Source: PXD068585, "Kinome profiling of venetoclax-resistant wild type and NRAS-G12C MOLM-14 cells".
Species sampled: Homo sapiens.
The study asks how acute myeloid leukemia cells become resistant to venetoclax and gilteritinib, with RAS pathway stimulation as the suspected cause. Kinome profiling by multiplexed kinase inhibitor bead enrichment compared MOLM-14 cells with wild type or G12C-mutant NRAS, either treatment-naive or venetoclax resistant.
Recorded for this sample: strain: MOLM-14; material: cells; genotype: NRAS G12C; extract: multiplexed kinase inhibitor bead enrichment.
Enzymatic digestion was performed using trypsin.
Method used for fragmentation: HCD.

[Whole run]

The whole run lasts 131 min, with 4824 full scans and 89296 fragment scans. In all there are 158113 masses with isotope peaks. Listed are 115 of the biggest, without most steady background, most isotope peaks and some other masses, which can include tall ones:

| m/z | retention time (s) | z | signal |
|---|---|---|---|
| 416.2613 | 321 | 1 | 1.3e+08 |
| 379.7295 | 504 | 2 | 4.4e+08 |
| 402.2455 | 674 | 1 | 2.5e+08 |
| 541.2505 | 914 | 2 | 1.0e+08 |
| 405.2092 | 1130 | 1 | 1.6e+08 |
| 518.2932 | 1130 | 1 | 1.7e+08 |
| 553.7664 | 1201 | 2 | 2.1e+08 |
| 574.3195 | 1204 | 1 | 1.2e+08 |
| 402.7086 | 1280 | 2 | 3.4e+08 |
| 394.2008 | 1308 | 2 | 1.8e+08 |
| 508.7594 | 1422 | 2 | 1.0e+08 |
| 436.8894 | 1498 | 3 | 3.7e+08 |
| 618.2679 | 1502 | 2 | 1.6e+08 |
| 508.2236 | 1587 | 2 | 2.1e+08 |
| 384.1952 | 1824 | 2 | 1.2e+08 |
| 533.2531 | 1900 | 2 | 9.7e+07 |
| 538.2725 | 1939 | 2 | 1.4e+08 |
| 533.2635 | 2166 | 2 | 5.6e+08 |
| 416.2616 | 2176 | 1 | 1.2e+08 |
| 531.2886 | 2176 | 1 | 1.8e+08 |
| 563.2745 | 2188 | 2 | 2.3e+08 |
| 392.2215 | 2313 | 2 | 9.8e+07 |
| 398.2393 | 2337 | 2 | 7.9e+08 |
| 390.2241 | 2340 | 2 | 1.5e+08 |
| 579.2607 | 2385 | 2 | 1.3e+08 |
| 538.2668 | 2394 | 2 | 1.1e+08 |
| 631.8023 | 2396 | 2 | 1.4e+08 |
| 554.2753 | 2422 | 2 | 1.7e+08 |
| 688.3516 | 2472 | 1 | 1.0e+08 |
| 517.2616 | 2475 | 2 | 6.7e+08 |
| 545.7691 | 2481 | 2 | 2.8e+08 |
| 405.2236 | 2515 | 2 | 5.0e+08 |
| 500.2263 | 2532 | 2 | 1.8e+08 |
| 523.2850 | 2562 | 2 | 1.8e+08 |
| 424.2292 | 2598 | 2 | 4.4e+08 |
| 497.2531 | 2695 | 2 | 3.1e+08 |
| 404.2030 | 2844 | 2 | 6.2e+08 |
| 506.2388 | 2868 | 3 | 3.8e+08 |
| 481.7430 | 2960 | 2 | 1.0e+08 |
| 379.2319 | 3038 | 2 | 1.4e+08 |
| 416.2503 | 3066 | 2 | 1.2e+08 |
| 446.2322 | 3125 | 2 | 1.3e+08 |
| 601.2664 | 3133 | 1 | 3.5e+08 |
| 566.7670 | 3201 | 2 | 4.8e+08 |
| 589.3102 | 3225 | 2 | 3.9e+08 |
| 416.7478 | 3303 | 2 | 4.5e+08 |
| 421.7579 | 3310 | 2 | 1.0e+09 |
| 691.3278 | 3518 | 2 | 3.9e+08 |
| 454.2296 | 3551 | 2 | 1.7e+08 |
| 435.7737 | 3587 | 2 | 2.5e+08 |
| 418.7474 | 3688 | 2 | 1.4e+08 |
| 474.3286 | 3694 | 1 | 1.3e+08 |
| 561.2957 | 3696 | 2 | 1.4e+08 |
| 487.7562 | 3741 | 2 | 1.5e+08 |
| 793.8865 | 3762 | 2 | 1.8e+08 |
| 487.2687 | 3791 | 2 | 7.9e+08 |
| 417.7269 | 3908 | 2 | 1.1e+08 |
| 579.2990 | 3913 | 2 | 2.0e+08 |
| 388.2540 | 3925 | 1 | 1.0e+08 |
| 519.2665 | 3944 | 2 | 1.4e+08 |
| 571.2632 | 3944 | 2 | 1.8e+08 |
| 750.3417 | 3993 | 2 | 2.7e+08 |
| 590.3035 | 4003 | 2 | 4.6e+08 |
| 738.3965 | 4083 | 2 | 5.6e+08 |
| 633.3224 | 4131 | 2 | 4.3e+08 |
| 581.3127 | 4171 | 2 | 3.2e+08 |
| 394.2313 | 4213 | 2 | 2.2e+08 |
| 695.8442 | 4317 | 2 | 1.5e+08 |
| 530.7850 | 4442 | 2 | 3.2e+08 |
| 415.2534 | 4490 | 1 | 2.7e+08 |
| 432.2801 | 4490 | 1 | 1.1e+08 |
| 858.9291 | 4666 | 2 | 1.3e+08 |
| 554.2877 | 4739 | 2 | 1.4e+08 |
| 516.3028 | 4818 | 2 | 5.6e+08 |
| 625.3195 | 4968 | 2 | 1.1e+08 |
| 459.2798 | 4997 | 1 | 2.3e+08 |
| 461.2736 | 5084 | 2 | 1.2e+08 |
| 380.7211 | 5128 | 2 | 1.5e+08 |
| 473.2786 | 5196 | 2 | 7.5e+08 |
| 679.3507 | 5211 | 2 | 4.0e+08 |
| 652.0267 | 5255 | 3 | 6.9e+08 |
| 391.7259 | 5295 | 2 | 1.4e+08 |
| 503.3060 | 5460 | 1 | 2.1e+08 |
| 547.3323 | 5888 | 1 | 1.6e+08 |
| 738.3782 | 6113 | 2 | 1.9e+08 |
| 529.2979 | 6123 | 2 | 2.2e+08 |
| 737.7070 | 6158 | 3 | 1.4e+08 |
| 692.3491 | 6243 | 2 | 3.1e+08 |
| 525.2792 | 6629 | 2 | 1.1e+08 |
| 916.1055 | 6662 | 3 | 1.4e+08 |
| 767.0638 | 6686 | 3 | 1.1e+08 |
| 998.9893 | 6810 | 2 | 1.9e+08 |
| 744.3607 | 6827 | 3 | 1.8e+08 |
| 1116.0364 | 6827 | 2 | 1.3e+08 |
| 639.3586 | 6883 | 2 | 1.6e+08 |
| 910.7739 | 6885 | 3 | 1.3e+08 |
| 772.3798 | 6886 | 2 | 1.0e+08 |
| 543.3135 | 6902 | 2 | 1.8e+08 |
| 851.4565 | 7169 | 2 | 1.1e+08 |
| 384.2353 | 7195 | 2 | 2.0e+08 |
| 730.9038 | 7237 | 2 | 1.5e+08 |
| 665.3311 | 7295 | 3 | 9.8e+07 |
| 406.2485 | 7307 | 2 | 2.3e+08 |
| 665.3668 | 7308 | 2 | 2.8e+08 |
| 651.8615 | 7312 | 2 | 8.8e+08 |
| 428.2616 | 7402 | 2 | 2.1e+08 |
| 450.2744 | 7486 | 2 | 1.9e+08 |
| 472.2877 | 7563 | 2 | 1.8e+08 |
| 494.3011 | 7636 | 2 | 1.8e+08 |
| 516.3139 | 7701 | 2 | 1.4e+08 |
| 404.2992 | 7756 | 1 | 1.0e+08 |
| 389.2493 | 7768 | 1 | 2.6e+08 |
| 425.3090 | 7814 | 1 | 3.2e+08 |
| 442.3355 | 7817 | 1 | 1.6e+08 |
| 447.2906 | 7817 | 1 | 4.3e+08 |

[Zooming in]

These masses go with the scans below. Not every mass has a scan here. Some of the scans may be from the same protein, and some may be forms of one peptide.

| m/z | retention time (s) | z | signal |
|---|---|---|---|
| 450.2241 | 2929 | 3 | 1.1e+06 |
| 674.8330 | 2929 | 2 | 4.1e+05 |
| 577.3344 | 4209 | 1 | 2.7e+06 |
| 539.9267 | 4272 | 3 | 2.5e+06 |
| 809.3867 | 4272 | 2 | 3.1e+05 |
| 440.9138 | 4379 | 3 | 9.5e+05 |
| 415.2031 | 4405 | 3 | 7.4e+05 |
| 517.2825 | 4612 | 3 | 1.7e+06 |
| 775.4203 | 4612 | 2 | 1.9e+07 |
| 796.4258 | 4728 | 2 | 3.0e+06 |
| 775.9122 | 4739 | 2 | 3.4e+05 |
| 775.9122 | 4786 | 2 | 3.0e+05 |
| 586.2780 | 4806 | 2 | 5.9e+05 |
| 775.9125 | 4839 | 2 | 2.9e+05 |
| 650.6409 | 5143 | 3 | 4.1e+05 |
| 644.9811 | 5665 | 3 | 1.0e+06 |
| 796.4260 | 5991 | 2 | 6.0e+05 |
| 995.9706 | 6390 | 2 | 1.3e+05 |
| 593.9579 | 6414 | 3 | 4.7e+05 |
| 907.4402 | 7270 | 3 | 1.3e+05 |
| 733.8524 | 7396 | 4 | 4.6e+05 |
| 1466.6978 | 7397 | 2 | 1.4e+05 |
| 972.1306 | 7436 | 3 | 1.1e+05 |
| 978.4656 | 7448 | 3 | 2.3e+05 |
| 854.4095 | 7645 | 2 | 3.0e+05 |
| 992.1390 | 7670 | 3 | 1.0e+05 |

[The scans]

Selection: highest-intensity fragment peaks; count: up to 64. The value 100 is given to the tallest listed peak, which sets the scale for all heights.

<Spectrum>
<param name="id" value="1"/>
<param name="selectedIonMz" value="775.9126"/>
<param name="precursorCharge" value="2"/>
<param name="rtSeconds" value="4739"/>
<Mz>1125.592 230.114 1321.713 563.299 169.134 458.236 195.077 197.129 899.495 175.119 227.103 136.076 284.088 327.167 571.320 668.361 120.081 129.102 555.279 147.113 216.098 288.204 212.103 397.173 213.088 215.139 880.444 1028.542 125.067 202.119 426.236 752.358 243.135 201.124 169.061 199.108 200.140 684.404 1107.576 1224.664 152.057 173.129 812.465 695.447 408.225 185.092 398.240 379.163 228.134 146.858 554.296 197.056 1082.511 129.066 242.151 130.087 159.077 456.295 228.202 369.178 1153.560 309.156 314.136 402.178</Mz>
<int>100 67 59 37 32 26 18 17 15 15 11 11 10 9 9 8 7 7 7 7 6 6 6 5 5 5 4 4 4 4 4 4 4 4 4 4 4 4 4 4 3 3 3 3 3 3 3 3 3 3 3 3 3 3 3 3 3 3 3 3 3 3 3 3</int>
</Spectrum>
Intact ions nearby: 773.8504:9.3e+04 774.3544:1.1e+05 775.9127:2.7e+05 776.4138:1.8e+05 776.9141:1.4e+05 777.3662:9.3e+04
Likeliest peptide: TQPVPESQLLPGQ(deam)R (confidence 95%)
Peak identities: 175.12 = y1 +R, 458.24 = y4 +PGQ(deam), 571.32 = y5 +L, 684.40 = y6 +L, 812.47 = y7 +Q, 899.50 = y8 +S, 1028.54 = y9 +E, 1125.59 = y10 +P, 563.30 = y10++, 1224.66 = y11 +V, 1321.71 = y12 +P, 230.11 = b2 +TQ, 327.17 = b3 +P, 426.24 = b4 +V, 554.30 = y5-NH3, 1107.58 = y10-H2O, 212.10 = b2-H2O, 213.09 = b2-NH3, 309.16 = b3-H2O, 408.23 = b4-H2O, 202.12 = a2, 398.24 = a4, 169.13 = PV-CO internal, 197.13 = PV internal, 199.11 = PE-CO internal, 216.10 = SQ internal, 227.10 = PE internal, 242.15 = QL internal, 314.14 = PES internal, 555.28 = PESQL internal, 668.36 = PESQLL internal

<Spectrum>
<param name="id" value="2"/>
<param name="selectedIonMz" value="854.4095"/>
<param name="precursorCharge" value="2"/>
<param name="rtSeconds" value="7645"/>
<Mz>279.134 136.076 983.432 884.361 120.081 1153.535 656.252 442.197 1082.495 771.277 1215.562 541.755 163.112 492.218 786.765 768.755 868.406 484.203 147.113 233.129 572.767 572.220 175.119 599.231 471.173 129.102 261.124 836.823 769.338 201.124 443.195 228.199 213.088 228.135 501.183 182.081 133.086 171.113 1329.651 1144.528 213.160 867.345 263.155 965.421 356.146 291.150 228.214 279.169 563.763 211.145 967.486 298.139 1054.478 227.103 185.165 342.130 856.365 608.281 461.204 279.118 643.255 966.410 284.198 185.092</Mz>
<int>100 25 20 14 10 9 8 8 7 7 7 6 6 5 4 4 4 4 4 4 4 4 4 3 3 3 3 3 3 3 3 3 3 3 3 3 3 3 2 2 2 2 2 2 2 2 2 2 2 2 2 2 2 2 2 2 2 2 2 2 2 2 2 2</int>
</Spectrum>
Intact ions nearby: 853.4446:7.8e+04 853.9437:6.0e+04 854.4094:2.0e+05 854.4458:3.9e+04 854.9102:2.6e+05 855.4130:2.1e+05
Likeliest peptide: DPEEQGDIVVALYPY (confidence 99%)
Peak identities: 182.08 = y1 +Y, 279.13 = y2 +P, 442.20 = y3 +Y, 213.09 = b2 +DP, 342.13 = b3 +E, 471.17 = b4 +E, 599.23 = b5 +Q, 656.25 = b6 +G, 771.28 = b7 +D, 884.36 = b8 +I, 983.43 = b9 +V, 1082.50 = b10 +V, 1153.54 = b11 +A, 261.12 = y2-H2O, 867.35 = b8-NH3, 965.42 = b9-H2O, 966.41 = b9-NH3, 185.09 = a2, 856.37 = a8, 171.11 = VA internal, 185.17 = IV-CO internal, 213.16 = IV internal, 227.10 = PE internal, 284.20 = VAL internal, 356.15 = PEE internal, 484.20 = PEEQ internal, 136.08 = Imm-Y

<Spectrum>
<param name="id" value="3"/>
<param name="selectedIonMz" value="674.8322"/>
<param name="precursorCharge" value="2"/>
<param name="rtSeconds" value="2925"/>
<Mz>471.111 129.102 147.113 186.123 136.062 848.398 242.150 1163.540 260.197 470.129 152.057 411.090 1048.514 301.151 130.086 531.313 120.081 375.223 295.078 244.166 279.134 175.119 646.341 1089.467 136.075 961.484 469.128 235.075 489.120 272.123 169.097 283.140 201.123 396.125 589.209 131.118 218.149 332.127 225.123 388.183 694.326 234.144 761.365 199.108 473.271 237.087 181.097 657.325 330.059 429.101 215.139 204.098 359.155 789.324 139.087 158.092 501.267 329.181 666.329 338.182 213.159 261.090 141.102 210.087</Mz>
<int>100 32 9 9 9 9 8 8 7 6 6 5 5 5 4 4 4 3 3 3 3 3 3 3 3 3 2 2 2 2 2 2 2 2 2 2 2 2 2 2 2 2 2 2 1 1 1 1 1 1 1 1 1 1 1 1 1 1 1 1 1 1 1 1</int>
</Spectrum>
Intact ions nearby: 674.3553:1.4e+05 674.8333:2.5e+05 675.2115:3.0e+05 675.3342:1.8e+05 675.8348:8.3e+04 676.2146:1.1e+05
Likeliest peptide: GKDSLSDDGVDLK (confidence 99%)
Peak identities: 147.11 = y1 +K, 260.20 = y2 +L, 375.22 = y3 +D, 531.31 = y5 +GV, 646.34 = y6 +D, 761.37 = y7 +D, 848.40 = y8 +S, 961.48 = y9 +L, 1048.51 = y10 +S, 1163.54 = y11 +D, 186.12 = b2 +GK, 301.15 = b3 +D, 388.18 = b4 +S, 501.27 = b5 +L, 1089.47 = b11, 129.10 = y1-H2O, 130.09 = y1-NH3, 169.10 = b2-NH3, 283.14 = b3-H2O, 473.27 = a5, 272.12 = DGV internal

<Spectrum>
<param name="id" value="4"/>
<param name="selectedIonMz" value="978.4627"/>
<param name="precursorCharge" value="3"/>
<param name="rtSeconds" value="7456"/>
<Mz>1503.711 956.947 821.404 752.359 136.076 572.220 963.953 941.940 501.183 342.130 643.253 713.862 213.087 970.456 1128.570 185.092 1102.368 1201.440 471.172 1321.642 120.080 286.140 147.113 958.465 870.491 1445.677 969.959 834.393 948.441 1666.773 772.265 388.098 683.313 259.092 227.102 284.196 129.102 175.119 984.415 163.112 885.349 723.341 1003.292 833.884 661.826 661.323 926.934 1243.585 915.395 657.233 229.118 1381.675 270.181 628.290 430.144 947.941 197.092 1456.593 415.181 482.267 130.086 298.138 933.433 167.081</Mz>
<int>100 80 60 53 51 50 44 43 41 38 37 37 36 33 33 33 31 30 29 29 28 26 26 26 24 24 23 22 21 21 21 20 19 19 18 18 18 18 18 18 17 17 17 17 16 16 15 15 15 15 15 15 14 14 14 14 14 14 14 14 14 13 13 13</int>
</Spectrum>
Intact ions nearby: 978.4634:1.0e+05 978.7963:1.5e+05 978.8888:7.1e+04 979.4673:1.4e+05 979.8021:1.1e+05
Compared with scan 2, this peptide measures about 1225.56 Da heavier. The peaks in common include scan 2's b2, b3 and b4.
Likeliest peptide: DPEEQ(deam)GDIVVALYPYDGIHPDDLSFK (confidence 95%)
Peak identities: 147.11 = y1 +K, 821.40 = y7, 958.47 = y8 +H, 1128.57 = y10 +GI, 1243.59 = y11 +D, 1503.71 = y13 +PY, 752.36 = y13++, 1666.77 = y14 +Y, 833.88 = y14++, 213.09 = b2 +DP, 342.13 = b3 +E, 471.17 = b4 +E, 657.23 = b6 +Q(deam)G, 772.27 = b7 +D, 885.35 = b8 +I, 984.42 = b9 +V, 129.10 = y1-H2O, 130.09 = y1-NH3, 185.09 = a2, 270.18 = VVA internal, 284.20 = VAL internal, 286.14 = GDI internal, 415.18 = Q(deam)GDI internal, 683.31 = PYDGIH internal, 120.08 = Imm-F, 136.08 = Imm-Y, 834.39 = y14++ iso1

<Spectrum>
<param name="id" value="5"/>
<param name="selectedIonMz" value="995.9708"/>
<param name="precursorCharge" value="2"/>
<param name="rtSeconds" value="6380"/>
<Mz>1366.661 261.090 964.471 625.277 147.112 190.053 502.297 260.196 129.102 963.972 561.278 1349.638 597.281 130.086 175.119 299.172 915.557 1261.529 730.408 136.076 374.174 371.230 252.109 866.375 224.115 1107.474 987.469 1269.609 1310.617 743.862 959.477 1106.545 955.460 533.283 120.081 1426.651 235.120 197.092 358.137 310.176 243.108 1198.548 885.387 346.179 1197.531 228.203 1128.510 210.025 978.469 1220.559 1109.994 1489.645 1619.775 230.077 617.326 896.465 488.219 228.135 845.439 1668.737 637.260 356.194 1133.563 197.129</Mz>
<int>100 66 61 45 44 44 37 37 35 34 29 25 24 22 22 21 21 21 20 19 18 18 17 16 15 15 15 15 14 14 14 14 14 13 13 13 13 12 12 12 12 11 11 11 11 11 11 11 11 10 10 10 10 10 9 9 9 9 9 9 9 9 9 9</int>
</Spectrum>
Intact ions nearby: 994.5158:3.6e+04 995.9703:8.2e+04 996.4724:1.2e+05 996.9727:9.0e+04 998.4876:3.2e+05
Likeliest peptide: (ac)-M(ox)ALNHPYFNDLDNQIK (confidence 90%)
Peak identities: 147.11 = y1 +K, 260.20 = y2 +I, 502.30 = y4 +NQ, 617.33 = y5 +D, 730.41 = y6 +L, 845.44 = y7 +D, 959.48 = y8 +N, 1106.55 = y9 +F, 1269.61 = y10 +Y, 1366.66 = y11 +P, 190.05 = b1 +(ac)-M(ox), 261.09 = b2 +A, 374.17 = b3 +L, 488.22 = b4 +N, 625.28 = b5 +H, 885.39 = b7 +PY, 1261.53 = b10 +FND, 1489.65 = b12 +LD, 866.38 = b14++ +NQ, 129.10 = y1-H2O, 130.09 = y1-NH3, 371.23 = y3-NH3, 1349.64 = y11-NH3, 197.09 = b2-CH4SO, 310.18 = b3-CH4SO, 561.28 = b5-CH4SO, 1197.53 = b10-CH4SO, 1310.62 = b11-CH4SO, 346.18 = a3, 597.28 = a5, 963.97 = parent-CH4SO++, 224.12 = NH-CO internal, 228.14 = LN internal, 230.08 = ND internal, 235.12 = HP internal, 243.11 = NQ internal, 252.11 = NH internal, 299.17 = ALN internal, 356.19 = NQI internal, 358.14 = DNQ internal, 637.26 = PYFND internal, 120.08 = Imm-F, 136.08 = Imm-Y, 964.47 = parent-CH4SO++ iso1

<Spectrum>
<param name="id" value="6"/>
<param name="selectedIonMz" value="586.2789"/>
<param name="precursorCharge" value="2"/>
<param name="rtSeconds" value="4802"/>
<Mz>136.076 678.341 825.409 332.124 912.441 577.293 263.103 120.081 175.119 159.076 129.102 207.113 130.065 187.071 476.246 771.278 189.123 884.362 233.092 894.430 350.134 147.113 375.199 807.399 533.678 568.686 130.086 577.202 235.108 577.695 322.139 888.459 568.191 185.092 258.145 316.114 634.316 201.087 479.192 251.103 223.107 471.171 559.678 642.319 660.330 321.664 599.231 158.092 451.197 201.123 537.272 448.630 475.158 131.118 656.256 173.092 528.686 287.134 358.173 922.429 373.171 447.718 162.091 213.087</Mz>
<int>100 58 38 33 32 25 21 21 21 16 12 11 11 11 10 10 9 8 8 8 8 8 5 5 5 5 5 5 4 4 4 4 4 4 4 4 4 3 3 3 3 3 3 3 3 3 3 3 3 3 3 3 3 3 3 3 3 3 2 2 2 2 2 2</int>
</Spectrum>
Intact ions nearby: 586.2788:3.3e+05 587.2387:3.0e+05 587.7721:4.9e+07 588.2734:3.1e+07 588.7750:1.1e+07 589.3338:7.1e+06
Against scan 2, this peptide measures about 536.26 Da lighter. Shared peaks include that scan's b2, b4, b5, b6, b7 and b8.
Likeliest peptide: DPEEQGDIVVA (confidence 85%)
Peak identities: 189.12 = y2 +VA, 213.09 = b2 +DP, 471.17 = b4 +EE, 599.23 = b5 +Q, 656.26 = b6 +G, 771.28 = b7 +D, 884.36 = b8 +I, 185.09 = a2

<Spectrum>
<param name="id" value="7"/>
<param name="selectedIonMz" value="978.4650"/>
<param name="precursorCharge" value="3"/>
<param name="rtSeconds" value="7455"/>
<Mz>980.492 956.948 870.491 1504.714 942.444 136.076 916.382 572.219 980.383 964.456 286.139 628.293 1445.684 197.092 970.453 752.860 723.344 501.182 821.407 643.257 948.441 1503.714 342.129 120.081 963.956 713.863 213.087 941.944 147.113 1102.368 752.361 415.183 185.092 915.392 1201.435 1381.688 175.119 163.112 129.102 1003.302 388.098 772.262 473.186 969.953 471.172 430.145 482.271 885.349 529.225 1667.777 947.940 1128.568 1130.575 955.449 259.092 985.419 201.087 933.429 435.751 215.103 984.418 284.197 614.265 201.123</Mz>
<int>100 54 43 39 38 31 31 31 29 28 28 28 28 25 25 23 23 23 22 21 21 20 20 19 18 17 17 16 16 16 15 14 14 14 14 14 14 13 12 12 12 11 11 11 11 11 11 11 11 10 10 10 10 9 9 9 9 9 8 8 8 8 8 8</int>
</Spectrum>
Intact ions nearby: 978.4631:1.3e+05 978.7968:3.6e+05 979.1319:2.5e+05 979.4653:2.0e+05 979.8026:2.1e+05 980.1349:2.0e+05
Same precursor as scan 4 and at about the same time. Shared peaks include scan 4's b7, b8, b9, y1, y7, y10, y13 and y13++.
Likeliest peptide: DPEEQ(deam)GDIVVALYPYDGIHPDDLSFK (confidence 85%)
Peak identities: 147.11 = y1 +K, 821.41 = y7, 1128.57 = y10 +GIH, 1503.71 = y13 +PYD, 752.36 = y13++, 213.09 = b2 +DP, 342.13 = b3 +E, 471.17 = b4 +E, 772.26 = b7 +Q(deam)GD, 885.35 = b8 +I, 984.42 = b9 +V, 129.10 = y1-H2O, 185.09 = a2, 120.08 = Imm-F, 136.08 = Imm-Y, 752.86 = y13++ iso1, 985.42 = b9 iso1

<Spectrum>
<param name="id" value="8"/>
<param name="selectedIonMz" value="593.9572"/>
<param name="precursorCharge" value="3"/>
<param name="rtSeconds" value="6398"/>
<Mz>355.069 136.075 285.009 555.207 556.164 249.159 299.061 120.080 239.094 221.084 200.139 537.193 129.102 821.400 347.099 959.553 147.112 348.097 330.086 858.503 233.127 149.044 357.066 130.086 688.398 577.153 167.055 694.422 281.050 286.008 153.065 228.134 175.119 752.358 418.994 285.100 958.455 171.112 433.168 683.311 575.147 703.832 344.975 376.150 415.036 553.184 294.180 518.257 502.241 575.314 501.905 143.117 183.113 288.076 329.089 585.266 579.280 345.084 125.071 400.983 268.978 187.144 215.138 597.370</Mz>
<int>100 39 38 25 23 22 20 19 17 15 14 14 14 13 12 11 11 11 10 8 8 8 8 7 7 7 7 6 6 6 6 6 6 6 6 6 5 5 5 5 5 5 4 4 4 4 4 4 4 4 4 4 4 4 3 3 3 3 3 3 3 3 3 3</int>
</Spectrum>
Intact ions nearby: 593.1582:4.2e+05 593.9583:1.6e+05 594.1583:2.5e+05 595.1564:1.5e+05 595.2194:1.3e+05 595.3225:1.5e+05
Relative to scan 4, this peptide measures about 1153.52 Da lighter. Shared peaks include scan 4's y1, y7, y8 and y13++.
Likeliest peptide: LYPYDGIHPDDLSFK (confidence 85%)
Peak identities: 147.11 = y1 +K, 294.18 = y2 +F, 821.40 = y7, 958.46 = y8 +H, 703.83 = y12++, 752.36 = y13++ +P, 501.91 = y13+++, 129.10 = y1-H2O, 130.09 = y1-NH3, 249.16 = a2, 376.15 = PYD internal, 433.17 = PYDG internal, 683.31 = PYDGIH internal, 120.08 = Imm-F, 136.08 = Imm-Y, 502.24 = y13+++ iso1

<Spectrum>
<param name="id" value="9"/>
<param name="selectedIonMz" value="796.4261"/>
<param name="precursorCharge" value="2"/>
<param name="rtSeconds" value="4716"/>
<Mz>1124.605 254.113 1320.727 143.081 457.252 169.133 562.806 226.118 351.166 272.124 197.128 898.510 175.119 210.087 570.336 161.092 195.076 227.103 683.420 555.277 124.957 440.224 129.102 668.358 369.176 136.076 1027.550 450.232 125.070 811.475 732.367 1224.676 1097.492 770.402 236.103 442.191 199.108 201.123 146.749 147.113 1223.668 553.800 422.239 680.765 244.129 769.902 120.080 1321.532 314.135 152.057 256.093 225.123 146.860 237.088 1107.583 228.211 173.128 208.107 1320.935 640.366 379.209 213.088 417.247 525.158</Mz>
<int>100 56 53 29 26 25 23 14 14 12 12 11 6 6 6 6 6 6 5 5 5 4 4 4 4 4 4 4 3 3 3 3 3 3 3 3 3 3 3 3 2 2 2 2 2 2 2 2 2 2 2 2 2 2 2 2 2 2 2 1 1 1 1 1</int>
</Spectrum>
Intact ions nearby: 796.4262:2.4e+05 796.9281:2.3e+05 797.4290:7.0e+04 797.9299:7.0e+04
Likeliest peptide: (ac)-TQPVPESQLLPGQR (confidence 85%)
Peak identities: 175.12 = y1 +R, 457.25 = y4 +PGQ, 570.34 = y5 +L, 683.42 = y6 +L, 811.48 = y7 +Q, 898.51 = y8 +S, 1027.55 = y9 +E, 1124.61 = y10 +P, 562.81 = y10++, 1223.67 = y11 +V, 1320.73 = y12 +P, 272.12 = b2 +(ac)-TQ, 369.18 = b3 +P, 440.22 = y4-NH3, 1107.58 = y10-NH3, 553.80 = y10-H2O++, 254.11 = b2-H2O, 351.17 = b3-H2O, 450.23 = b4-H2O, 244.13 = a2, 169.13 = PV-CO internal, 197.13 = PV internal, 199.11 = PE-CO internal, 226.12 = QP internal, 227.10 = PE internal, 314.14 = PES internal, 422.24 = QPVP internal, 442.19 = PESQ internal, 555.28 = PESQL internal, 668.36 = PESQLL internal, 1224.68 = y11 iso1

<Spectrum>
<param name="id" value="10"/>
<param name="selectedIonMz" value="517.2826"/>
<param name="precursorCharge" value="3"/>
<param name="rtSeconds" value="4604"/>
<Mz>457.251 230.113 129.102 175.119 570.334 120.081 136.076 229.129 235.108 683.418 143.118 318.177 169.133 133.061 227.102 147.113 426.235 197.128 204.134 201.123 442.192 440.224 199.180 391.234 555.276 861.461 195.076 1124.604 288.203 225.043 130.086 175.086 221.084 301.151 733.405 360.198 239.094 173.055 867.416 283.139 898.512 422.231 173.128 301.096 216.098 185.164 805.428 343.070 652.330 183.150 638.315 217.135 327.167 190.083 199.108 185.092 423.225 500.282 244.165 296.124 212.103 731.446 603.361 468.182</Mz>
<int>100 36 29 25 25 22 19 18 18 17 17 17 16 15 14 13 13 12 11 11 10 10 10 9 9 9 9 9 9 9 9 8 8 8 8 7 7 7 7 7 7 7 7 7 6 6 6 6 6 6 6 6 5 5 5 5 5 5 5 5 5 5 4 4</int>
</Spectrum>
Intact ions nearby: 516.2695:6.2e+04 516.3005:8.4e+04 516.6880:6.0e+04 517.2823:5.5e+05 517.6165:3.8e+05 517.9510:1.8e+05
Against scan 1, the neutral mass is about 0.98 Da lighter. Shared peaks include scan 1's b2, b3, b4 and y1. Moved by the same mass: scan 1's y4 to 457.25, y5 to 570.33, y6 to 683.42, y8 to 898.51, y10 to 1124.60.
Likeliest peptide: TQPVPESQLLPGQR (confidence 99%)
Peak identities: 175.12 = y1 +R, 360.20 = y3 +GQ, 457.25 = y4 +P, 229.13 = y4++, 570.33 = y5 +L, 683.42 = y6 +L, 898.51 = y8 +SQ, 1124.60 = y10 +PE, 230.11 = b2 +TQ, 327.17 = b3 +P, 426.24 = b4 +V, 652.33 = b6 +PE, 867.42 = b8 +SQ, 440.22 = y4-NH3, 212.10 = b2-H2O, 283.14 = PGQ internal, 423.23 = PVPE internal, 442.19 = PESQ internal, 555.28 = PESQL internal, 638.32 = PVPESQ internal

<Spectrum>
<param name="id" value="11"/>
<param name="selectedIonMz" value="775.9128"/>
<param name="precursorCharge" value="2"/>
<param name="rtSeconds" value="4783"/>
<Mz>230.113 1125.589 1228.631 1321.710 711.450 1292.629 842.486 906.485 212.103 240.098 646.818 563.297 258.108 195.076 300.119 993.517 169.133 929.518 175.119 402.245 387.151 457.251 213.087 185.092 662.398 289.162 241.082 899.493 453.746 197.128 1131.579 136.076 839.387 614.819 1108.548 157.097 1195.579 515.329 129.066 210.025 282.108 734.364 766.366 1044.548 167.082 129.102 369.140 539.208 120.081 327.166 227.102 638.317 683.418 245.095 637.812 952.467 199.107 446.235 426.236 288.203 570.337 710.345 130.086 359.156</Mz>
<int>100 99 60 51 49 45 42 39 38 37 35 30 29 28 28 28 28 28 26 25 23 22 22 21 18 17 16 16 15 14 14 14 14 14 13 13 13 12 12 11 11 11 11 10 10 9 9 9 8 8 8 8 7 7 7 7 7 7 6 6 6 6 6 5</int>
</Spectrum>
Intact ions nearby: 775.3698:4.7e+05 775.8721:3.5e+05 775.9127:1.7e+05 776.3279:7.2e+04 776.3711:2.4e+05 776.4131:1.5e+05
Same precursor as scan 1. A modification may sit on another residue here, which would move the fragments between the two sites. Shared peaks include that scan's b2, b3, b4, y1, y8, y10, y10++ and y12.
Likeliest peptide: TQPVPESQ(deam)LLPGQR (confidence 98%)
Peak identities: 175.12 = y1 +R, 457.25 = y4 +PGQ, 570.34 = y5 +L, 683.42 = y6 +L, 899.49 = y8 +SQ(deam), 1125.59 = y10 +PE, 563.30 = y10++, 1321.71 = y12 +PV, 230.11 = b2 +TQ, 327.17 = b3 +P, 426.24 = b4 +V, 212.10 = b2-H2O, 213.09 = b2-NH3

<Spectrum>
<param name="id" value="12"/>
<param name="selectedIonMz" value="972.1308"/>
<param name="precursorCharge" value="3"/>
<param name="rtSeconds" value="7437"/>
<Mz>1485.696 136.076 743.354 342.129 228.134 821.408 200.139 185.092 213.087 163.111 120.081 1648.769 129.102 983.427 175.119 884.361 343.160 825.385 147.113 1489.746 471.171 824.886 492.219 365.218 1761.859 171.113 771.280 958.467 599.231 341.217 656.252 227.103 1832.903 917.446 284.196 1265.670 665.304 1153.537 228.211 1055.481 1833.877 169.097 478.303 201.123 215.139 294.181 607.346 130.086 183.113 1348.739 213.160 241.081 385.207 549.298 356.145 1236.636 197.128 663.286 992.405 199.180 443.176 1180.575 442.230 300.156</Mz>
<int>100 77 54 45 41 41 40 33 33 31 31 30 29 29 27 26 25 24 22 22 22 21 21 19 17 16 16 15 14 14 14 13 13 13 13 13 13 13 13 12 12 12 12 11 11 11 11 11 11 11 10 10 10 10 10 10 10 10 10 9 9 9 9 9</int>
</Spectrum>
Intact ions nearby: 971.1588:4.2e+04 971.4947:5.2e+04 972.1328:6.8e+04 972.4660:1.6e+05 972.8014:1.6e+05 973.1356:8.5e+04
Against scan 4, this peptide measures about 19.00 Da lighter. Recurring here: scan 4's b2, b3, b4, y1, y7 and y8.
Likeliest peptide: DPEEQGDIVVALYPYD(-h2o)GIHPDDLSFK (confidence 80%)
Peak identities: 147.11 = y1 +K, 294.18 = y2 +F, 821.41 = y7, 958.47 = y8 +H, 1485.70 = y13, 743.35 = y13++, 1648.77 = y14 +Y, 824.89 = y14++, 1761.86 = y15 +L, 1832.90 = y16 +A, 213.09 = b2 +DP, 342.13 = b3 +E, 471.17 = b4 +E, 599.23 = b5 +Q, 656.25 = b6 +G, 771.28 = b7 +D, 884.36 = b8 +I, 983.43 = b9 +V, 1153.54 = b11 +VA, 129.10 = y1-H2O, 130.09 = y1-NH3, 185.09 = a2, 443.18 = a4, 171.11 = VA internal, 183.11 = LS-H2O internal, 201.12 = LS internal, 213.16 = IV internal, 227.10 = PE internal, 284.20 = VAL internal, 356.15 = PEE internal, 385.21 = GDIV internal, 665.30 = PYD(-h2o)GIH internal, 120.08 = Imm-F, 136.08 = Imm-Y, 825.39 = y14++ iso1

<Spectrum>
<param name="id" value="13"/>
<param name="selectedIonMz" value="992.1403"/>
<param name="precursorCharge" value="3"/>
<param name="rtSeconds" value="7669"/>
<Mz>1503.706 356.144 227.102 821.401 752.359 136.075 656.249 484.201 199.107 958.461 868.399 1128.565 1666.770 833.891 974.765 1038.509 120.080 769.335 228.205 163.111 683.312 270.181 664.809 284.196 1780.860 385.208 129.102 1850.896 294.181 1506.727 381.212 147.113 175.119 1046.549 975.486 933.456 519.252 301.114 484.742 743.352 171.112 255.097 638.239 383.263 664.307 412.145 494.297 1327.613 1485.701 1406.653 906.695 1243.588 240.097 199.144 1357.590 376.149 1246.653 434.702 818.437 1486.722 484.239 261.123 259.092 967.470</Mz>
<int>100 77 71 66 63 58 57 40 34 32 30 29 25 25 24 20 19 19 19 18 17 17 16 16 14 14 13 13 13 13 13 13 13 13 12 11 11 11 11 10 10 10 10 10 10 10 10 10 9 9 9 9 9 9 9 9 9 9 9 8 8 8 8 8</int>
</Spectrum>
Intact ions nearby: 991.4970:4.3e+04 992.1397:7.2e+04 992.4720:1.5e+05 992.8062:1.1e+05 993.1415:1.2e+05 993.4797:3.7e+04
Relative to scan 7, the neutral mass is about 41.03 Da heavier. The peaks in common include that scan's y1, y7, y10, y13 and y13++.
Likeliest peptide: (ac)-DPEEQGDIVVALYPYDGIHPDDLSFK (confidence 70%)
Peak identities: 147.11 = y1 +K, 294.18 = y2 +F, 381.21 = y3 +S, 494.30 = y4 +L, 821.40 = y7 +PDD, 958.46 = y8 +H, 1128.57 = y10 +GI, 1243.59 = y11 +D, 1406.65 = y12 +Y, 1503.71 = y13 +P, 752.36 = y13++, 1666.77 = y14 +Y, 833.89 = y14++, 1850.90 = y16 +AL, 975.49 = y17++ +V, 255.10 = b2 +(ac)-DP, 129.10 = y1-H2O, 1485.70 = y13-H2O, 743.35 = y13-H2O++, 227.10 = a2, 356.14 = a3, 171.11 = VA internal, 199.14 = VV internal, 259.09 = EE internal, 261.12 = YP internal, 270.18 = VVA internal, 284.20 = VAL internal, 301.11 = QGD internal, 376.15 = PYD internal, 383.26 = IVVA internal, 385.21 = GDIV internal, 484.20 = PEEQ internal, 656.25 = PEEQGD internal, 683.31 = PYDGIH internal, 120.08 = Imm-F, 136.08 = Imm-Y

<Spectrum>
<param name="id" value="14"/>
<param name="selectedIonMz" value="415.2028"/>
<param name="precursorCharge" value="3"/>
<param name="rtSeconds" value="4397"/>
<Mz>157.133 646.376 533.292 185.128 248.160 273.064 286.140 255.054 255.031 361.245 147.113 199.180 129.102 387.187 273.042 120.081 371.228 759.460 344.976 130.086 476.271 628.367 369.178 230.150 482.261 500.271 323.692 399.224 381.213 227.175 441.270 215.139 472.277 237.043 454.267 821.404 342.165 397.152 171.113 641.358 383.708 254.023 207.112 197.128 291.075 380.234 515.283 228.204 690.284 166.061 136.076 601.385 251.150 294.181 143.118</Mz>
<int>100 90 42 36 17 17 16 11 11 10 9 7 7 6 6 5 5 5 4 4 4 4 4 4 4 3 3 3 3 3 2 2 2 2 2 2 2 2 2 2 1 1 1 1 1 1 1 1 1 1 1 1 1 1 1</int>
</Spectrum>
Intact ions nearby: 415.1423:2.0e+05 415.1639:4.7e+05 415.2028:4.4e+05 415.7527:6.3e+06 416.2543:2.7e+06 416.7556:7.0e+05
Against scan 8, the neutral mass is about 536.26 Da lighter. Recurring here: that scan's y1, y2 and y7.
Likeliest peptide: DGIHPDDLSFK (confidence 60%)
Peak identities: 147.11 = y1 +K, 294.18 = y2 +F, 381.21 = y3 +S, 821.40 = y7, 286.14 = b3 +DGI, 129.10 = y1-H2O, 130.09 = y1-NH3, 120.08 = Imm-F

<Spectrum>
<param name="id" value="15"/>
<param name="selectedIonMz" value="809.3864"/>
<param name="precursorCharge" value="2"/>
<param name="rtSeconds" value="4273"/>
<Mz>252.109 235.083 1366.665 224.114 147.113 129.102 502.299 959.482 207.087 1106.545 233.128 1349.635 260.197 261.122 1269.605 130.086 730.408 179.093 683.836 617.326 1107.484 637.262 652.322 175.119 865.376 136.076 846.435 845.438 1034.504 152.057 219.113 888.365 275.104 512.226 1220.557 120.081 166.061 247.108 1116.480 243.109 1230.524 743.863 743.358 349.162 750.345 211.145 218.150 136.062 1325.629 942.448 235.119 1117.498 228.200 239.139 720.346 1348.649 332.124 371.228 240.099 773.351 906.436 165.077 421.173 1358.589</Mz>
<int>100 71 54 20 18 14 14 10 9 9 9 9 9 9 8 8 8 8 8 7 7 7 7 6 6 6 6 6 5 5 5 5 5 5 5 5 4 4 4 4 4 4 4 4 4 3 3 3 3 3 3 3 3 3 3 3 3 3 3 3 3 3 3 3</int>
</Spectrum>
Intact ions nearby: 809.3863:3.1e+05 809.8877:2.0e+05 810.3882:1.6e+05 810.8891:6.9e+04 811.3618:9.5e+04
Relative to scan 5, this peptide measures about 373.17 Da lighter. The peaks in common include scan 5's y4, y5, y6, y7, y8, y9, y10 and y11. Moved by the same mass: that scan's b5 to 252.11 (b2 here), b7 to 512.23 (b4 here), b10 to 888.37 (b7 here), b12 to 1116.48 (b9 here).
Likeliest peptide: NHPYFNDLDNQIK (confidence 99%)
Peak identities: 147.11 = y1 +K, 260.20 = y2 +I, 502.30 = y4 +NQ, 617.33 = y5 +D, 730.41 = y6 +L, 845.44 = y7 +D, 959.48 = y8 +N, 1106.55 = y9 +F, 1269.61 = y10 +Y, 1366.67 = y11 +P, 683.84 = y11++, 252.11 = b2 +NH, 349.16 = b3 +P, 512.23 = b4 +Y, 888.37 = b7 +FND, 1116.48 = b9 +LD, 1230.52 = b10 +N, 1358.59 = b11 +Q, 129.10 = y1-H2O, 130.09 = y1-NH3, 371.23 = y3-NH3, 942.45 = y8-NH3, 1348.65 = y11-H2O, 1349.64 = y11-NH3, 743.36 = y12-H2O++, 235.08 = b2-NH3, 224.11 = a2, 233.13 = PY-CO internal, 235.12 = HP internal, 243.11 = NQ internal, 261.12 = PY internal, 637.26 = PYFND internal, 750.35 = PYFNDL internal, 120.08 = Imm-F, 136.08 = Imm-Y, 743.86 = y12-H2O++ iso1, 846.44 = y7 iso1

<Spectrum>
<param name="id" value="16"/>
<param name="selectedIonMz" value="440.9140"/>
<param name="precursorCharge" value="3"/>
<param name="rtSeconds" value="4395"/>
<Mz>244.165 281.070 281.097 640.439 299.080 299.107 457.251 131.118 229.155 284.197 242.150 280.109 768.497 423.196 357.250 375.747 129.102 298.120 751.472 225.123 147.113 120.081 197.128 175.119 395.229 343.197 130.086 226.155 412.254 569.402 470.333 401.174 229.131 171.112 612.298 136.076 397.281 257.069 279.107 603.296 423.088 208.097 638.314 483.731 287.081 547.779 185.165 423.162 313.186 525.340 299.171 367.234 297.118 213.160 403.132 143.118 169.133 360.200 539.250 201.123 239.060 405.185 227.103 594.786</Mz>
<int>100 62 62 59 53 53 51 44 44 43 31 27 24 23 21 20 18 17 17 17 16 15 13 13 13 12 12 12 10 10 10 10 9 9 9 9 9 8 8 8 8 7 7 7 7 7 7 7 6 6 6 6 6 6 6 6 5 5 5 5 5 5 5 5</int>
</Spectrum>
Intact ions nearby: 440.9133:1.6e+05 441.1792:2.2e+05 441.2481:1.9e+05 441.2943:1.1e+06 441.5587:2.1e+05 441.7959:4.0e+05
Likeliest peptide: LGLQYM(ox)ELIPK (confidence 85%)
Peak identities: 147.11 = y1 +K, 244.17 = y2 +P, 357.25 = y3 +I, 470.33 = y4 +L, 171.11 = b2 +LG, 284.20 = b3 +L, 412.25 = b4 +Q, 129.10 = y1-H2O, 130.09 = y1-NH3, 226.16 = y2-H2O, 395.23 = b4-NH3, 143.12 = a2, 299.17 = GLQ internal, 136.08 = Imm-Y

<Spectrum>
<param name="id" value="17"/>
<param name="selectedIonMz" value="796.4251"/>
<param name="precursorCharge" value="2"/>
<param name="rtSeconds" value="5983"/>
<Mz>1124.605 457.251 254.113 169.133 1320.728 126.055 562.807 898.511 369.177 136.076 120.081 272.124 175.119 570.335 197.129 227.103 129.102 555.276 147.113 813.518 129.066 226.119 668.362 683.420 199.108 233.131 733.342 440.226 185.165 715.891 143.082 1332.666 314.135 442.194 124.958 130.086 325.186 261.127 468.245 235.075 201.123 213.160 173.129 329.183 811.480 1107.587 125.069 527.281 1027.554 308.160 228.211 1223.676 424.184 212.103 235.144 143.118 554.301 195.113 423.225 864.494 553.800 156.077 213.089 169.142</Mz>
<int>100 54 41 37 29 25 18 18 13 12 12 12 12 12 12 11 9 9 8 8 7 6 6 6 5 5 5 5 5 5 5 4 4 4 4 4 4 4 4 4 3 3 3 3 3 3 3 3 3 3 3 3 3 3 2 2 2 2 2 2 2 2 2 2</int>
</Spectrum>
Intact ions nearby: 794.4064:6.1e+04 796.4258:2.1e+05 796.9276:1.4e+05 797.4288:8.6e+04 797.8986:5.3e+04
The same precursor as scan 9, but 21 min later. Shared peaks include scan 9's y6, y7, y8, y9, y10, y10++, y11 and y12.
Likeliest peptide: (ac)-TQPVPESQLLPGQR (confidence 90%)
Peak identities: 175.12 = y1 +R, 457.25 = y4 +PGQ, 570.34 = y5 +L, 683.42 = y6 +L, 811.48 = y7 +Q, 898.51 = y8 +S, 1027.55 = y9 +E, 1124.61 = y10 +P, 562.81 = y10++, 1223.68 = y11 +V, 1320.73 = y12 +P, 272.12 = b2 +(ac)-TQ, 369.18 = b3 +P, 468.25 = b4 +V, 440.23 = y4-NH3, 1107.59 = y10-NH3, 553.80 = y10-H2O++, 715.89 = y13-H2O++, 254.11 = b2-H2O, 169.13 = PV-CO internal, 197.13 = PV internal, 199.11 = PE-CO internal, 226.12 = QP internal, 227.10 = PE internal, 314.14 = PES internal, 325.19 = QPV internal, 329.18 = SQL internal, 423.23 = PVPE internal, 442.19 = PESQ internal, 555.28 = PESQL internal, 668.36 = PESQLL internal, 554.30 = y10-H2O++ iso1

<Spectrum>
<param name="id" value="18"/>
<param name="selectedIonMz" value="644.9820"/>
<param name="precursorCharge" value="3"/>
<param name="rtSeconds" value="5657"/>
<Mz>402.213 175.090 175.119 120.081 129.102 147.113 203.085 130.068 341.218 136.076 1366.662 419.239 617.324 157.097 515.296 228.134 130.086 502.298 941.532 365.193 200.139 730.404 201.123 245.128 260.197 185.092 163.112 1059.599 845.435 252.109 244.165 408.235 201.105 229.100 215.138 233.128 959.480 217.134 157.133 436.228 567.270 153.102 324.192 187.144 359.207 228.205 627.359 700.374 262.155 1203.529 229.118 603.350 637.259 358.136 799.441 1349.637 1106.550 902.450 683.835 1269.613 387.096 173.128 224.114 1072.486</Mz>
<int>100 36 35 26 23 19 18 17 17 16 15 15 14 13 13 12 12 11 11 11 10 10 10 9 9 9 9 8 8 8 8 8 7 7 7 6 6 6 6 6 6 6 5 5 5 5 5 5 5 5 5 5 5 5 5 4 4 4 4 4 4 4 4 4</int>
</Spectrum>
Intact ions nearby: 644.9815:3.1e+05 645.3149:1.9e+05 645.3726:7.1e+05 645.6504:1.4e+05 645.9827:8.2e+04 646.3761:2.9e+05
Relative to scan 15, the neutral mass is about 315.17 Da heavier. Recurring here: scan 15's y5, y6, y7, y8, y9, y10, y11 and y11++. Moved by the same mass: scan 15's b2 to 567.27 (b5 here), b7 to 1203.53 (b10 here).
Likeliest peptide: MALNHPYFNDLDNQIK (confidence 99%)
Peak identities: 147.11 = y1 +K, 260.20 = y2 +I, 502.30 = y4 +NQ, 617.32 = y5 +D, 730.40 = y6 +L, 845.44 = y7 +D, 959.48 = y8 +N, 1106.55 = y9 +F, 1269.61 = y10 +Y, 1366.66 = y11 +P, 683.84 = y11++, 203.09 = b2 +MA, 567.27 = b5 +LNH, 1203.53 = b10, 129.10 = y1-H2O, 130.09 = y1-NH3, 1349.64 = y11-NH3, 175.09 = a2, 358.14 = DNQ internal, 365.19 = LNH internal, 436.23 = ALNH internal, 637.26 = PYFND internal, 120.08 = Imm-F, 136.08 = Imm-Y

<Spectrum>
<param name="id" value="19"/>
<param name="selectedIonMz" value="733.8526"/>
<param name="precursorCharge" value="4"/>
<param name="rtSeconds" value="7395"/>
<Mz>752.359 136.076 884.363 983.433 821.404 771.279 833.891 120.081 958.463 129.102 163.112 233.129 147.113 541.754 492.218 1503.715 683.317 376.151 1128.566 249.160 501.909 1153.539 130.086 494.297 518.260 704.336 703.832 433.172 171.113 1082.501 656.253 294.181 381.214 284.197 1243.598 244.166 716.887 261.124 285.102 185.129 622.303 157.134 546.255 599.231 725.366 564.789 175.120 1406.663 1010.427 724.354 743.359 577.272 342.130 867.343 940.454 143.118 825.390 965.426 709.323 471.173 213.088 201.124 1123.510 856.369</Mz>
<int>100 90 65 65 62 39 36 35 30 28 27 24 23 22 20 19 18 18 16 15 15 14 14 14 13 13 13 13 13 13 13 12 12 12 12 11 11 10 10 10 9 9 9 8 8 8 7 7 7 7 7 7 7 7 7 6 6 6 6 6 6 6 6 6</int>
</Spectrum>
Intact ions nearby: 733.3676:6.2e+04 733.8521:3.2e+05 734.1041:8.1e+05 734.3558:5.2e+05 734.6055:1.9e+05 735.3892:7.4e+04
Against scan 4, the neutral mass is about 0.98 Da lighter. Shared peaks include scan 4's y1, y7, y8, y10, y11, y13, y13++ and y14++. Shifted by that mass: that scan's b6 to 656.25, b7 to 771.28, b8 to 884.36, b9 to 983.43.
Likeliest peptide: DPEEQGDIVVALYPYDGIHPDDLSFK (confidence 60%); else PDEEQGDIVVALYPYDGIHPDDLSFK (confidence 40%)
Peak identities, taking the likeliest candidate: 147.11 = y1 +K, 294.18 = y2 +F, 381.21 = y3 +S, 494.30 = y4 +L, 724.35 = y6 +DD, 821.40 = y7 +P, 958.46 = y8 +H, 1128.57 = y10 +GI, 564.79 = y10++, 1243.60 = y11 +D, 622.30 = y11++, 1406.66 = y12 +Y, 703.83 = y12++, 1503.72 = y13 +P, 752.36 = y13++, 501.91 = y13+++, 833.89 = y14++ +Y, 213.09 = b2 +DP, 342.13 = b3 +E, 471.17 = b4 +E, 599.23 = b5 +Q, 656.25 = b6 +G, 771.28 = b7 +D, 884.36 = b8 +I, 983.43 = b9 +V, 1082.50 = b10 +V, 1153.54 = b11 +A, 129.10 = y1-H2O, 130.09 = y1-NH3, 940.45 = y8-H2O, 743.36 = y13-H2O++, 867.34 = b8-NH3, 965.43 = b9-H2O, 856.37 = a8, 143.12 = VA-CO internal, 157.13 = AL-CO internal, 171.11 = VA internal, 185.13 = AL internal, 201.12 = LS internal, 233.13 = YP-CO internal, 261.12 = YP internal, 284.20 = VAL internal, 376.15 = PYD internal, 433.17 = PYDG internal, 546.26 = PYDGI internal, 683.32 = PYDGIH internal, 120.08 = Imm-F, 136.08 = Imm-Y, 704.34 = y12++ iso1

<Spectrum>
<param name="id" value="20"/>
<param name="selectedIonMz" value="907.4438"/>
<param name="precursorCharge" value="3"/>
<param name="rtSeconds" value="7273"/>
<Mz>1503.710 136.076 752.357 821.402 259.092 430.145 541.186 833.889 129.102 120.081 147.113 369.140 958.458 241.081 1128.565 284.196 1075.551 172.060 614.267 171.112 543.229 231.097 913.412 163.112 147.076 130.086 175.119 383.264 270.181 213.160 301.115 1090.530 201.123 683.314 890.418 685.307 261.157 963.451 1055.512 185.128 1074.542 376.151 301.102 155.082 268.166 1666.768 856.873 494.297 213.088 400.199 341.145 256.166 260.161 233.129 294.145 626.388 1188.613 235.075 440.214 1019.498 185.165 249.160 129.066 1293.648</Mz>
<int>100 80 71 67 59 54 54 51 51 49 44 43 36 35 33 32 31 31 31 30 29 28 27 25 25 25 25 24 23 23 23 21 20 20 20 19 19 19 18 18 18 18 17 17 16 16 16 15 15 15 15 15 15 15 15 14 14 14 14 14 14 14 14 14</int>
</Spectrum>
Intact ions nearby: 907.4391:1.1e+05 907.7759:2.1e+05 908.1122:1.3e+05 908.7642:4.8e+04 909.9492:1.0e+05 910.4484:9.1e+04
Compared with scan 8, the neutral mass is about 940.46 Da heavier. The peaks in common include that scan's y1, y7, y8 and y13++.
Likeliest peptide: EEQGDIVVALYPYDGIHPDDLSFK (confidence 90%)
Peak identities: 147.11 = y1 +K, 494.30 = y4 +LSF, 821.40 = y7 +PDD, 958.46 = y8 +H, 1128.57 = y10 +GI, 1503.71 = y13 +PYD, 752.36 = y13++, 1666.77 = y14 +Y, 833.89 = y14++, 259.09 = b2 +EE, 129.10 = y1-H2O, 130.09 = y1-NH3, 241.08 = b2-H2O, 369.14 = b3-H2O, 541.19 = b5-H2O, 231.10 = a2, 171.11 = VA internal, 185.13 = AL internal, 185.17 = IV-CO internal, 201.12 = LS internal, 213.09 = PD internal, 213.16 = IV internal, 270.18 = VVA internal, 284.20 = VAL internal, 301.12 = QGD internal, 376.15 = PYD internal, 383.26 = IVVA internal, 683.31 = PYDGIH internal, 120.08 = Imm-F, 136.08 = Imm-Y

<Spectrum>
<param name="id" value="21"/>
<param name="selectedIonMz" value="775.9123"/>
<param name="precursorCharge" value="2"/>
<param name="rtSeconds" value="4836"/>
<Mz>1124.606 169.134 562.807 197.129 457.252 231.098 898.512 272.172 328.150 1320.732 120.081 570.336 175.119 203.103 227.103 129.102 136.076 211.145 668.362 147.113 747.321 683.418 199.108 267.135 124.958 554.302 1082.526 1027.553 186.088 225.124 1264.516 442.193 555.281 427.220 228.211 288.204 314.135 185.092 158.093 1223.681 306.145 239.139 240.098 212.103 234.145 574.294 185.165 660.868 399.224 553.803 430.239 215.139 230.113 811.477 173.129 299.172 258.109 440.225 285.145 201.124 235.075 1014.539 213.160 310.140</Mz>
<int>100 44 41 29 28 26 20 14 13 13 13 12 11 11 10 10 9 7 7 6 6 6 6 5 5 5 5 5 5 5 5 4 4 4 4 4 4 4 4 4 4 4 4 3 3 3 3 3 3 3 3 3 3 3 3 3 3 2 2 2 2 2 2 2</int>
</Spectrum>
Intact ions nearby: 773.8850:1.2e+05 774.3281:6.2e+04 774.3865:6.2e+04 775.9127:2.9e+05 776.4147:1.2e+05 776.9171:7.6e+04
The same precursor as scan 11. A modification may sit on another residue here, which would move the fragments between the two sites. Recurring here: scan 11's y1, y4, y5 and y6.
Likeliest peptide: TQ(deam)PVPESQLLPGQR (confidence 98%)
Peak identities: 175.12 = y1 +R, 457.25 = y4 +PGQ, 570.34 = y5 +L, 683.42 = y6 +L, 811.48 = y7 +Q, 898.51 = y8 +S, 1027.55 = y9 +E, 1124.61 = y10 +P, 562.81 = y10++, 1223.68 = y11 +V, 1320.73 = y12 +P, 660.87 = y12++, 231.10 = b2 +TQ(deam), 328.15 = b3 +P, 427.22 = b4 +V, 158.09 = y1-NH3, 440.23 = y4-NH3, 553.80 = y10-H2O++, 310.14 = b3-H2O, 203.10 = a2, 399.22 = a4, 169.13 = PV-CO internal, 186.09 = GQ internal, 197.13 = PV internal, 199.11 = Q(deam)P-CO internal, 211.15 = LP internal, 227.10 = Q(deam)P internal, 314.14 = PES internal, 442.19 = PESQ internal, 555.28 = PESQL internal, 668.36 = PESQLL internal

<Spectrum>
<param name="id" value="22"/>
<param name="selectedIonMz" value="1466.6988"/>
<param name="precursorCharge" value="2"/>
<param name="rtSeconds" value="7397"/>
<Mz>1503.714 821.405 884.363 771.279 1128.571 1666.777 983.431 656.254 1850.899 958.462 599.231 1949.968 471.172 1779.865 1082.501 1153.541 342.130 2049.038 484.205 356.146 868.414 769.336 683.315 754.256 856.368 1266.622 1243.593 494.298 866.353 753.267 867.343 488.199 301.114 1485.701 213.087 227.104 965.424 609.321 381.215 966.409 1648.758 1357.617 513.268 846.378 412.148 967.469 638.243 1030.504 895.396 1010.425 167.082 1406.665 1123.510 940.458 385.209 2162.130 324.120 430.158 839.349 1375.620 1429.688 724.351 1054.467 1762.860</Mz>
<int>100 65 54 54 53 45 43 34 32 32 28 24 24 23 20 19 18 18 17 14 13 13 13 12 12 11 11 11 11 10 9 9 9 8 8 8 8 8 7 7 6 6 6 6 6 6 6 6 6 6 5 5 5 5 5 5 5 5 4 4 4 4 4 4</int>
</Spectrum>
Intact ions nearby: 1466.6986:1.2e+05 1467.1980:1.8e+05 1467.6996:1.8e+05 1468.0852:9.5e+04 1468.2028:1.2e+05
Compared with scan 4, this peptide measures about 0.98 Da lighter. Recurring here: scan 4's b3, b4, y7, y8, y10, y11, y13 and y14. Moved by the same mass: scan 4's b6 to 656.25, b7 to 771.28, b8 to 884.36, b9 to 983.43.
Likeliest peptide: DPEEQGDIVVALYPYDGIHPDDLSFK (confidence 99%)
Peak identities: 381.22 = y3 +SFK, 494.30 = y4 +L, 609.32 = y5 +D, 724.35 = y6 +D, 821.41 = y7 +P, 958.46 = y8 +H, 1128.57 = y10 +GI, 1243.59 = y11 +D, 1406.67 = y12 +Y, 1503.71 = y13 +P, 1666.78 = y14 +Y, 1779.87 = y15 +L, 1850.90 = y16 +A, 1949.97 = y17 +V, 2049.04 = y18 +V, 2162.13 = y19 +I, 213.09 = b2 +DP, 342.13 = b3 +E, 471.17 = b4 +E, 599.23 = b5 +Q, 656.25 = b6 +G, 771.28 = b7 +D, 884.36 = b8 +I, 983.43 = b9 +V, 1082.50 = b10 +V, 1153.54 = b11 +A, 1266.62 = b12 +L, 1429.69 = b13 +Y, 940.46 = y8-H2O, 1485.70 = y13-H2O, 1648.76 = y14-H2O, 324.12 = b3-H2O, 638.24 = b6-H2O, 753.27 = b7-H2O, 754.26 = b7-NH3, 866.35 = b8-H2O, 867.34 = b8-NH3, 965.42 = b9-H2O, 966.41 = b9-NH3, 856.37 = a8, 227.10 = PE internal, 301.11 = QGD internal, 356.15 = PEE internal, 385.21 = GDIV internal, 430.16 = EQGD internal, 484.21 = PEEQ internal, 683.32 = PYDGIH internal

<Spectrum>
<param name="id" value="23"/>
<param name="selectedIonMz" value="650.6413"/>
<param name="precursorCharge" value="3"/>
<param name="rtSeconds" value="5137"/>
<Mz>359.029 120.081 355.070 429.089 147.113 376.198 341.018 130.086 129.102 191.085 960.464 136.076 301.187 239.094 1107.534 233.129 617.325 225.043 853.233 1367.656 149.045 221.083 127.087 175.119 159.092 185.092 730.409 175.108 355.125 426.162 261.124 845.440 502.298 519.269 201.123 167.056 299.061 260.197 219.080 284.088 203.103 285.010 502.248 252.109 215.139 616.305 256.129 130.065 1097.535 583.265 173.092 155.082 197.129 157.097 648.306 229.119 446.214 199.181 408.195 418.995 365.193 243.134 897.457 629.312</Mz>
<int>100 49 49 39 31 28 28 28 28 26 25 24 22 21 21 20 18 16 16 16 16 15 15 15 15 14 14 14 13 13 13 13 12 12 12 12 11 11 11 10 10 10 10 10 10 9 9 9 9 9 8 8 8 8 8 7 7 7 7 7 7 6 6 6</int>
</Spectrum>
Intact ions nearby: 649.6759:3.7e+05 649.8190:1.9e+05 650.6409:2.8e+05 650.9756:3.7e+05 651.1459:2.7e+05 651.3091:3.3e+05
Compared with scan 18, the neutral mass is about 16.98 Da heavier. Shared peaks include that scan's y1, y2, y4, y5, y6 and y7.
Likeliest peptide: M(ox)ALNHPYFN(deam)DLDNQIK (confidence 99%)
Peak identities: 147.11 = y1 +K, 260.20 = y2 +I, 502.30 = y4 +NQ, 617.33 = y5 +D, 730.41 = y6 +L, 845.44 = y7 +D, 960.46 = y8 +N(deam), 1107.53 = y9 +F, 1367.66 = y11 +PY, 219.08 = b2 +M(ox)A, 583.27 = b5 +LNH, 129.10 = y1-H2O, 130.09 = y1-NH3, 155.08 = b2-CH4SO, 519.27 = b5-CH4SO, 191.09 = a2, 629.31 = parent-CH4SO+++, 365.19 = LNH internal, 408.20 = PYF internal, 120.08 = Imm-F, 136.08 = Imm-Y

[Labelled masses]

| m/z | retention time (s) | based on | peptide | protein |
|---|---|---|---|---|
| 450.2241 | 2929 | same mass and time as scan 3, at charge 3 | GKDSLSDDGVDLK | LYN |
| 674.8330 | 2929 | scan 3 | GKDSLSDDGVDLK | LYN |
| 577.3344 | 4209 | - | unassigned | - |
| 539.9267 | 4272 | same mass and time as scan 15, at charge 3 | NHPYFNDLDNQIK | CDK1 |
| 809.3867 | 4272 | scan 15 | NHPYFNDLDNQIK | CDK1 |
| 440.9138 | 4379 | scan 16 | LGLQYM(ox)ELIPK | - |
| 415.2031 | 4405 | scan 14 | DGIHPDDLSFK (uncertain) | LYN, if the peptide is right |
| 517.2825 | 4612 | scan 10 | TQPVPESQLLPGQR | a variant or close relative of LYN |
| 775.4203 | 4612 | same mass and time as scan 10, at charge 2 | TQPVPESQLLPGQR | a variant or close relative of LYN |
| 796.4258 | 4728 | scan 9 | (ac)-TQPVPESQLLPGQR | a variant or close relative of LYN |
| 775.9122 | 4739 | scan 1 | TQPVPESQLLPGQ(deam)R | a variant or close relative of LYN |
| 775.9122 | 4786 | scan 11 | TQPVPESQ(deam)LLPGQR | a variant or close relative of LYN |
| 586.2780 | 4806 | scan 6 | DPEEQGDIVVA | LYN |
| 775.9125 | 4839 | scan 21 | TQ(deam)PVPESQLLPGQR | a variant or close relative of LYN |
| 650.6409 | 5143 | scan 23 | M(ox)ALNHPYFN(deam)DLDNQIK | CDK1 |
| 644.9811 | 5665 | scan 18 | MALNHPYFNDLDNQIK | CDK1 |
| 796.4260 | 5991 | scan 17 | (ac)-TQPVPESQLLPGQR | a variant or close relative of LYN |
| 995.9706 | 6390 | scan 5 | (ac)-M(ox)ALNHPYFNDLDNQIK | CDK1 |
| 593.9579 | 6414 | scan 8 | LYPYDGIHPDDLSFK | LYN |
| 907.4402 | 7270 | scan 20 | EEQGDIVVALYPYDGIHPDDLSFK | LYN |
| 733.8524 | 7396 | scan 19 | DPEEQGDIVVALYPYDGIHPDDLSFK (uncertain) | LYN, if the peptide is right |
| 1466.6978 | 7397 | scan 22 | DPEEQGDIVVALYPYDGIHPDDLSFK | LYN |
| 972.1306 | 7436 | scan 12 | DPEEQGDIVVALYPYD(-h2o)GIHPDDLSFK (uncertain) | LYN, if the peptide is right |
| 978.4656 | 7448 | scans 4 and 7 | DPEEQ(deam)GDIVVALYPYDGIHPDDLSFK | LYN |
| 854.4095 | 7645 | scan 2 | DPEEQGDIVVALYPY | LYN |
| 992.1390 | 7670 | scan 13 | (ac)-DPEEQGDIVVALYPYDGIHPDDLSFK (uncertain) | LYN, if the peptide is right |

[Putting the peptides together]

- Scans 1, 2, 3, 4, 6, 7, 8, 9, 10, 11, 17, 20, 21 and 22: 7 peptides of Tyrosine-protein kinase Lyn (LYN, P07948) or of its close relatives. Scans 12, 13, 14 and 19 may belong here too.
- Scans 5, 15, 18 and 23: 2 peptides of Cyclin-dependent kinase 1 (CDK1, P06493). These scans cover residues 280-295 of its 297 residues.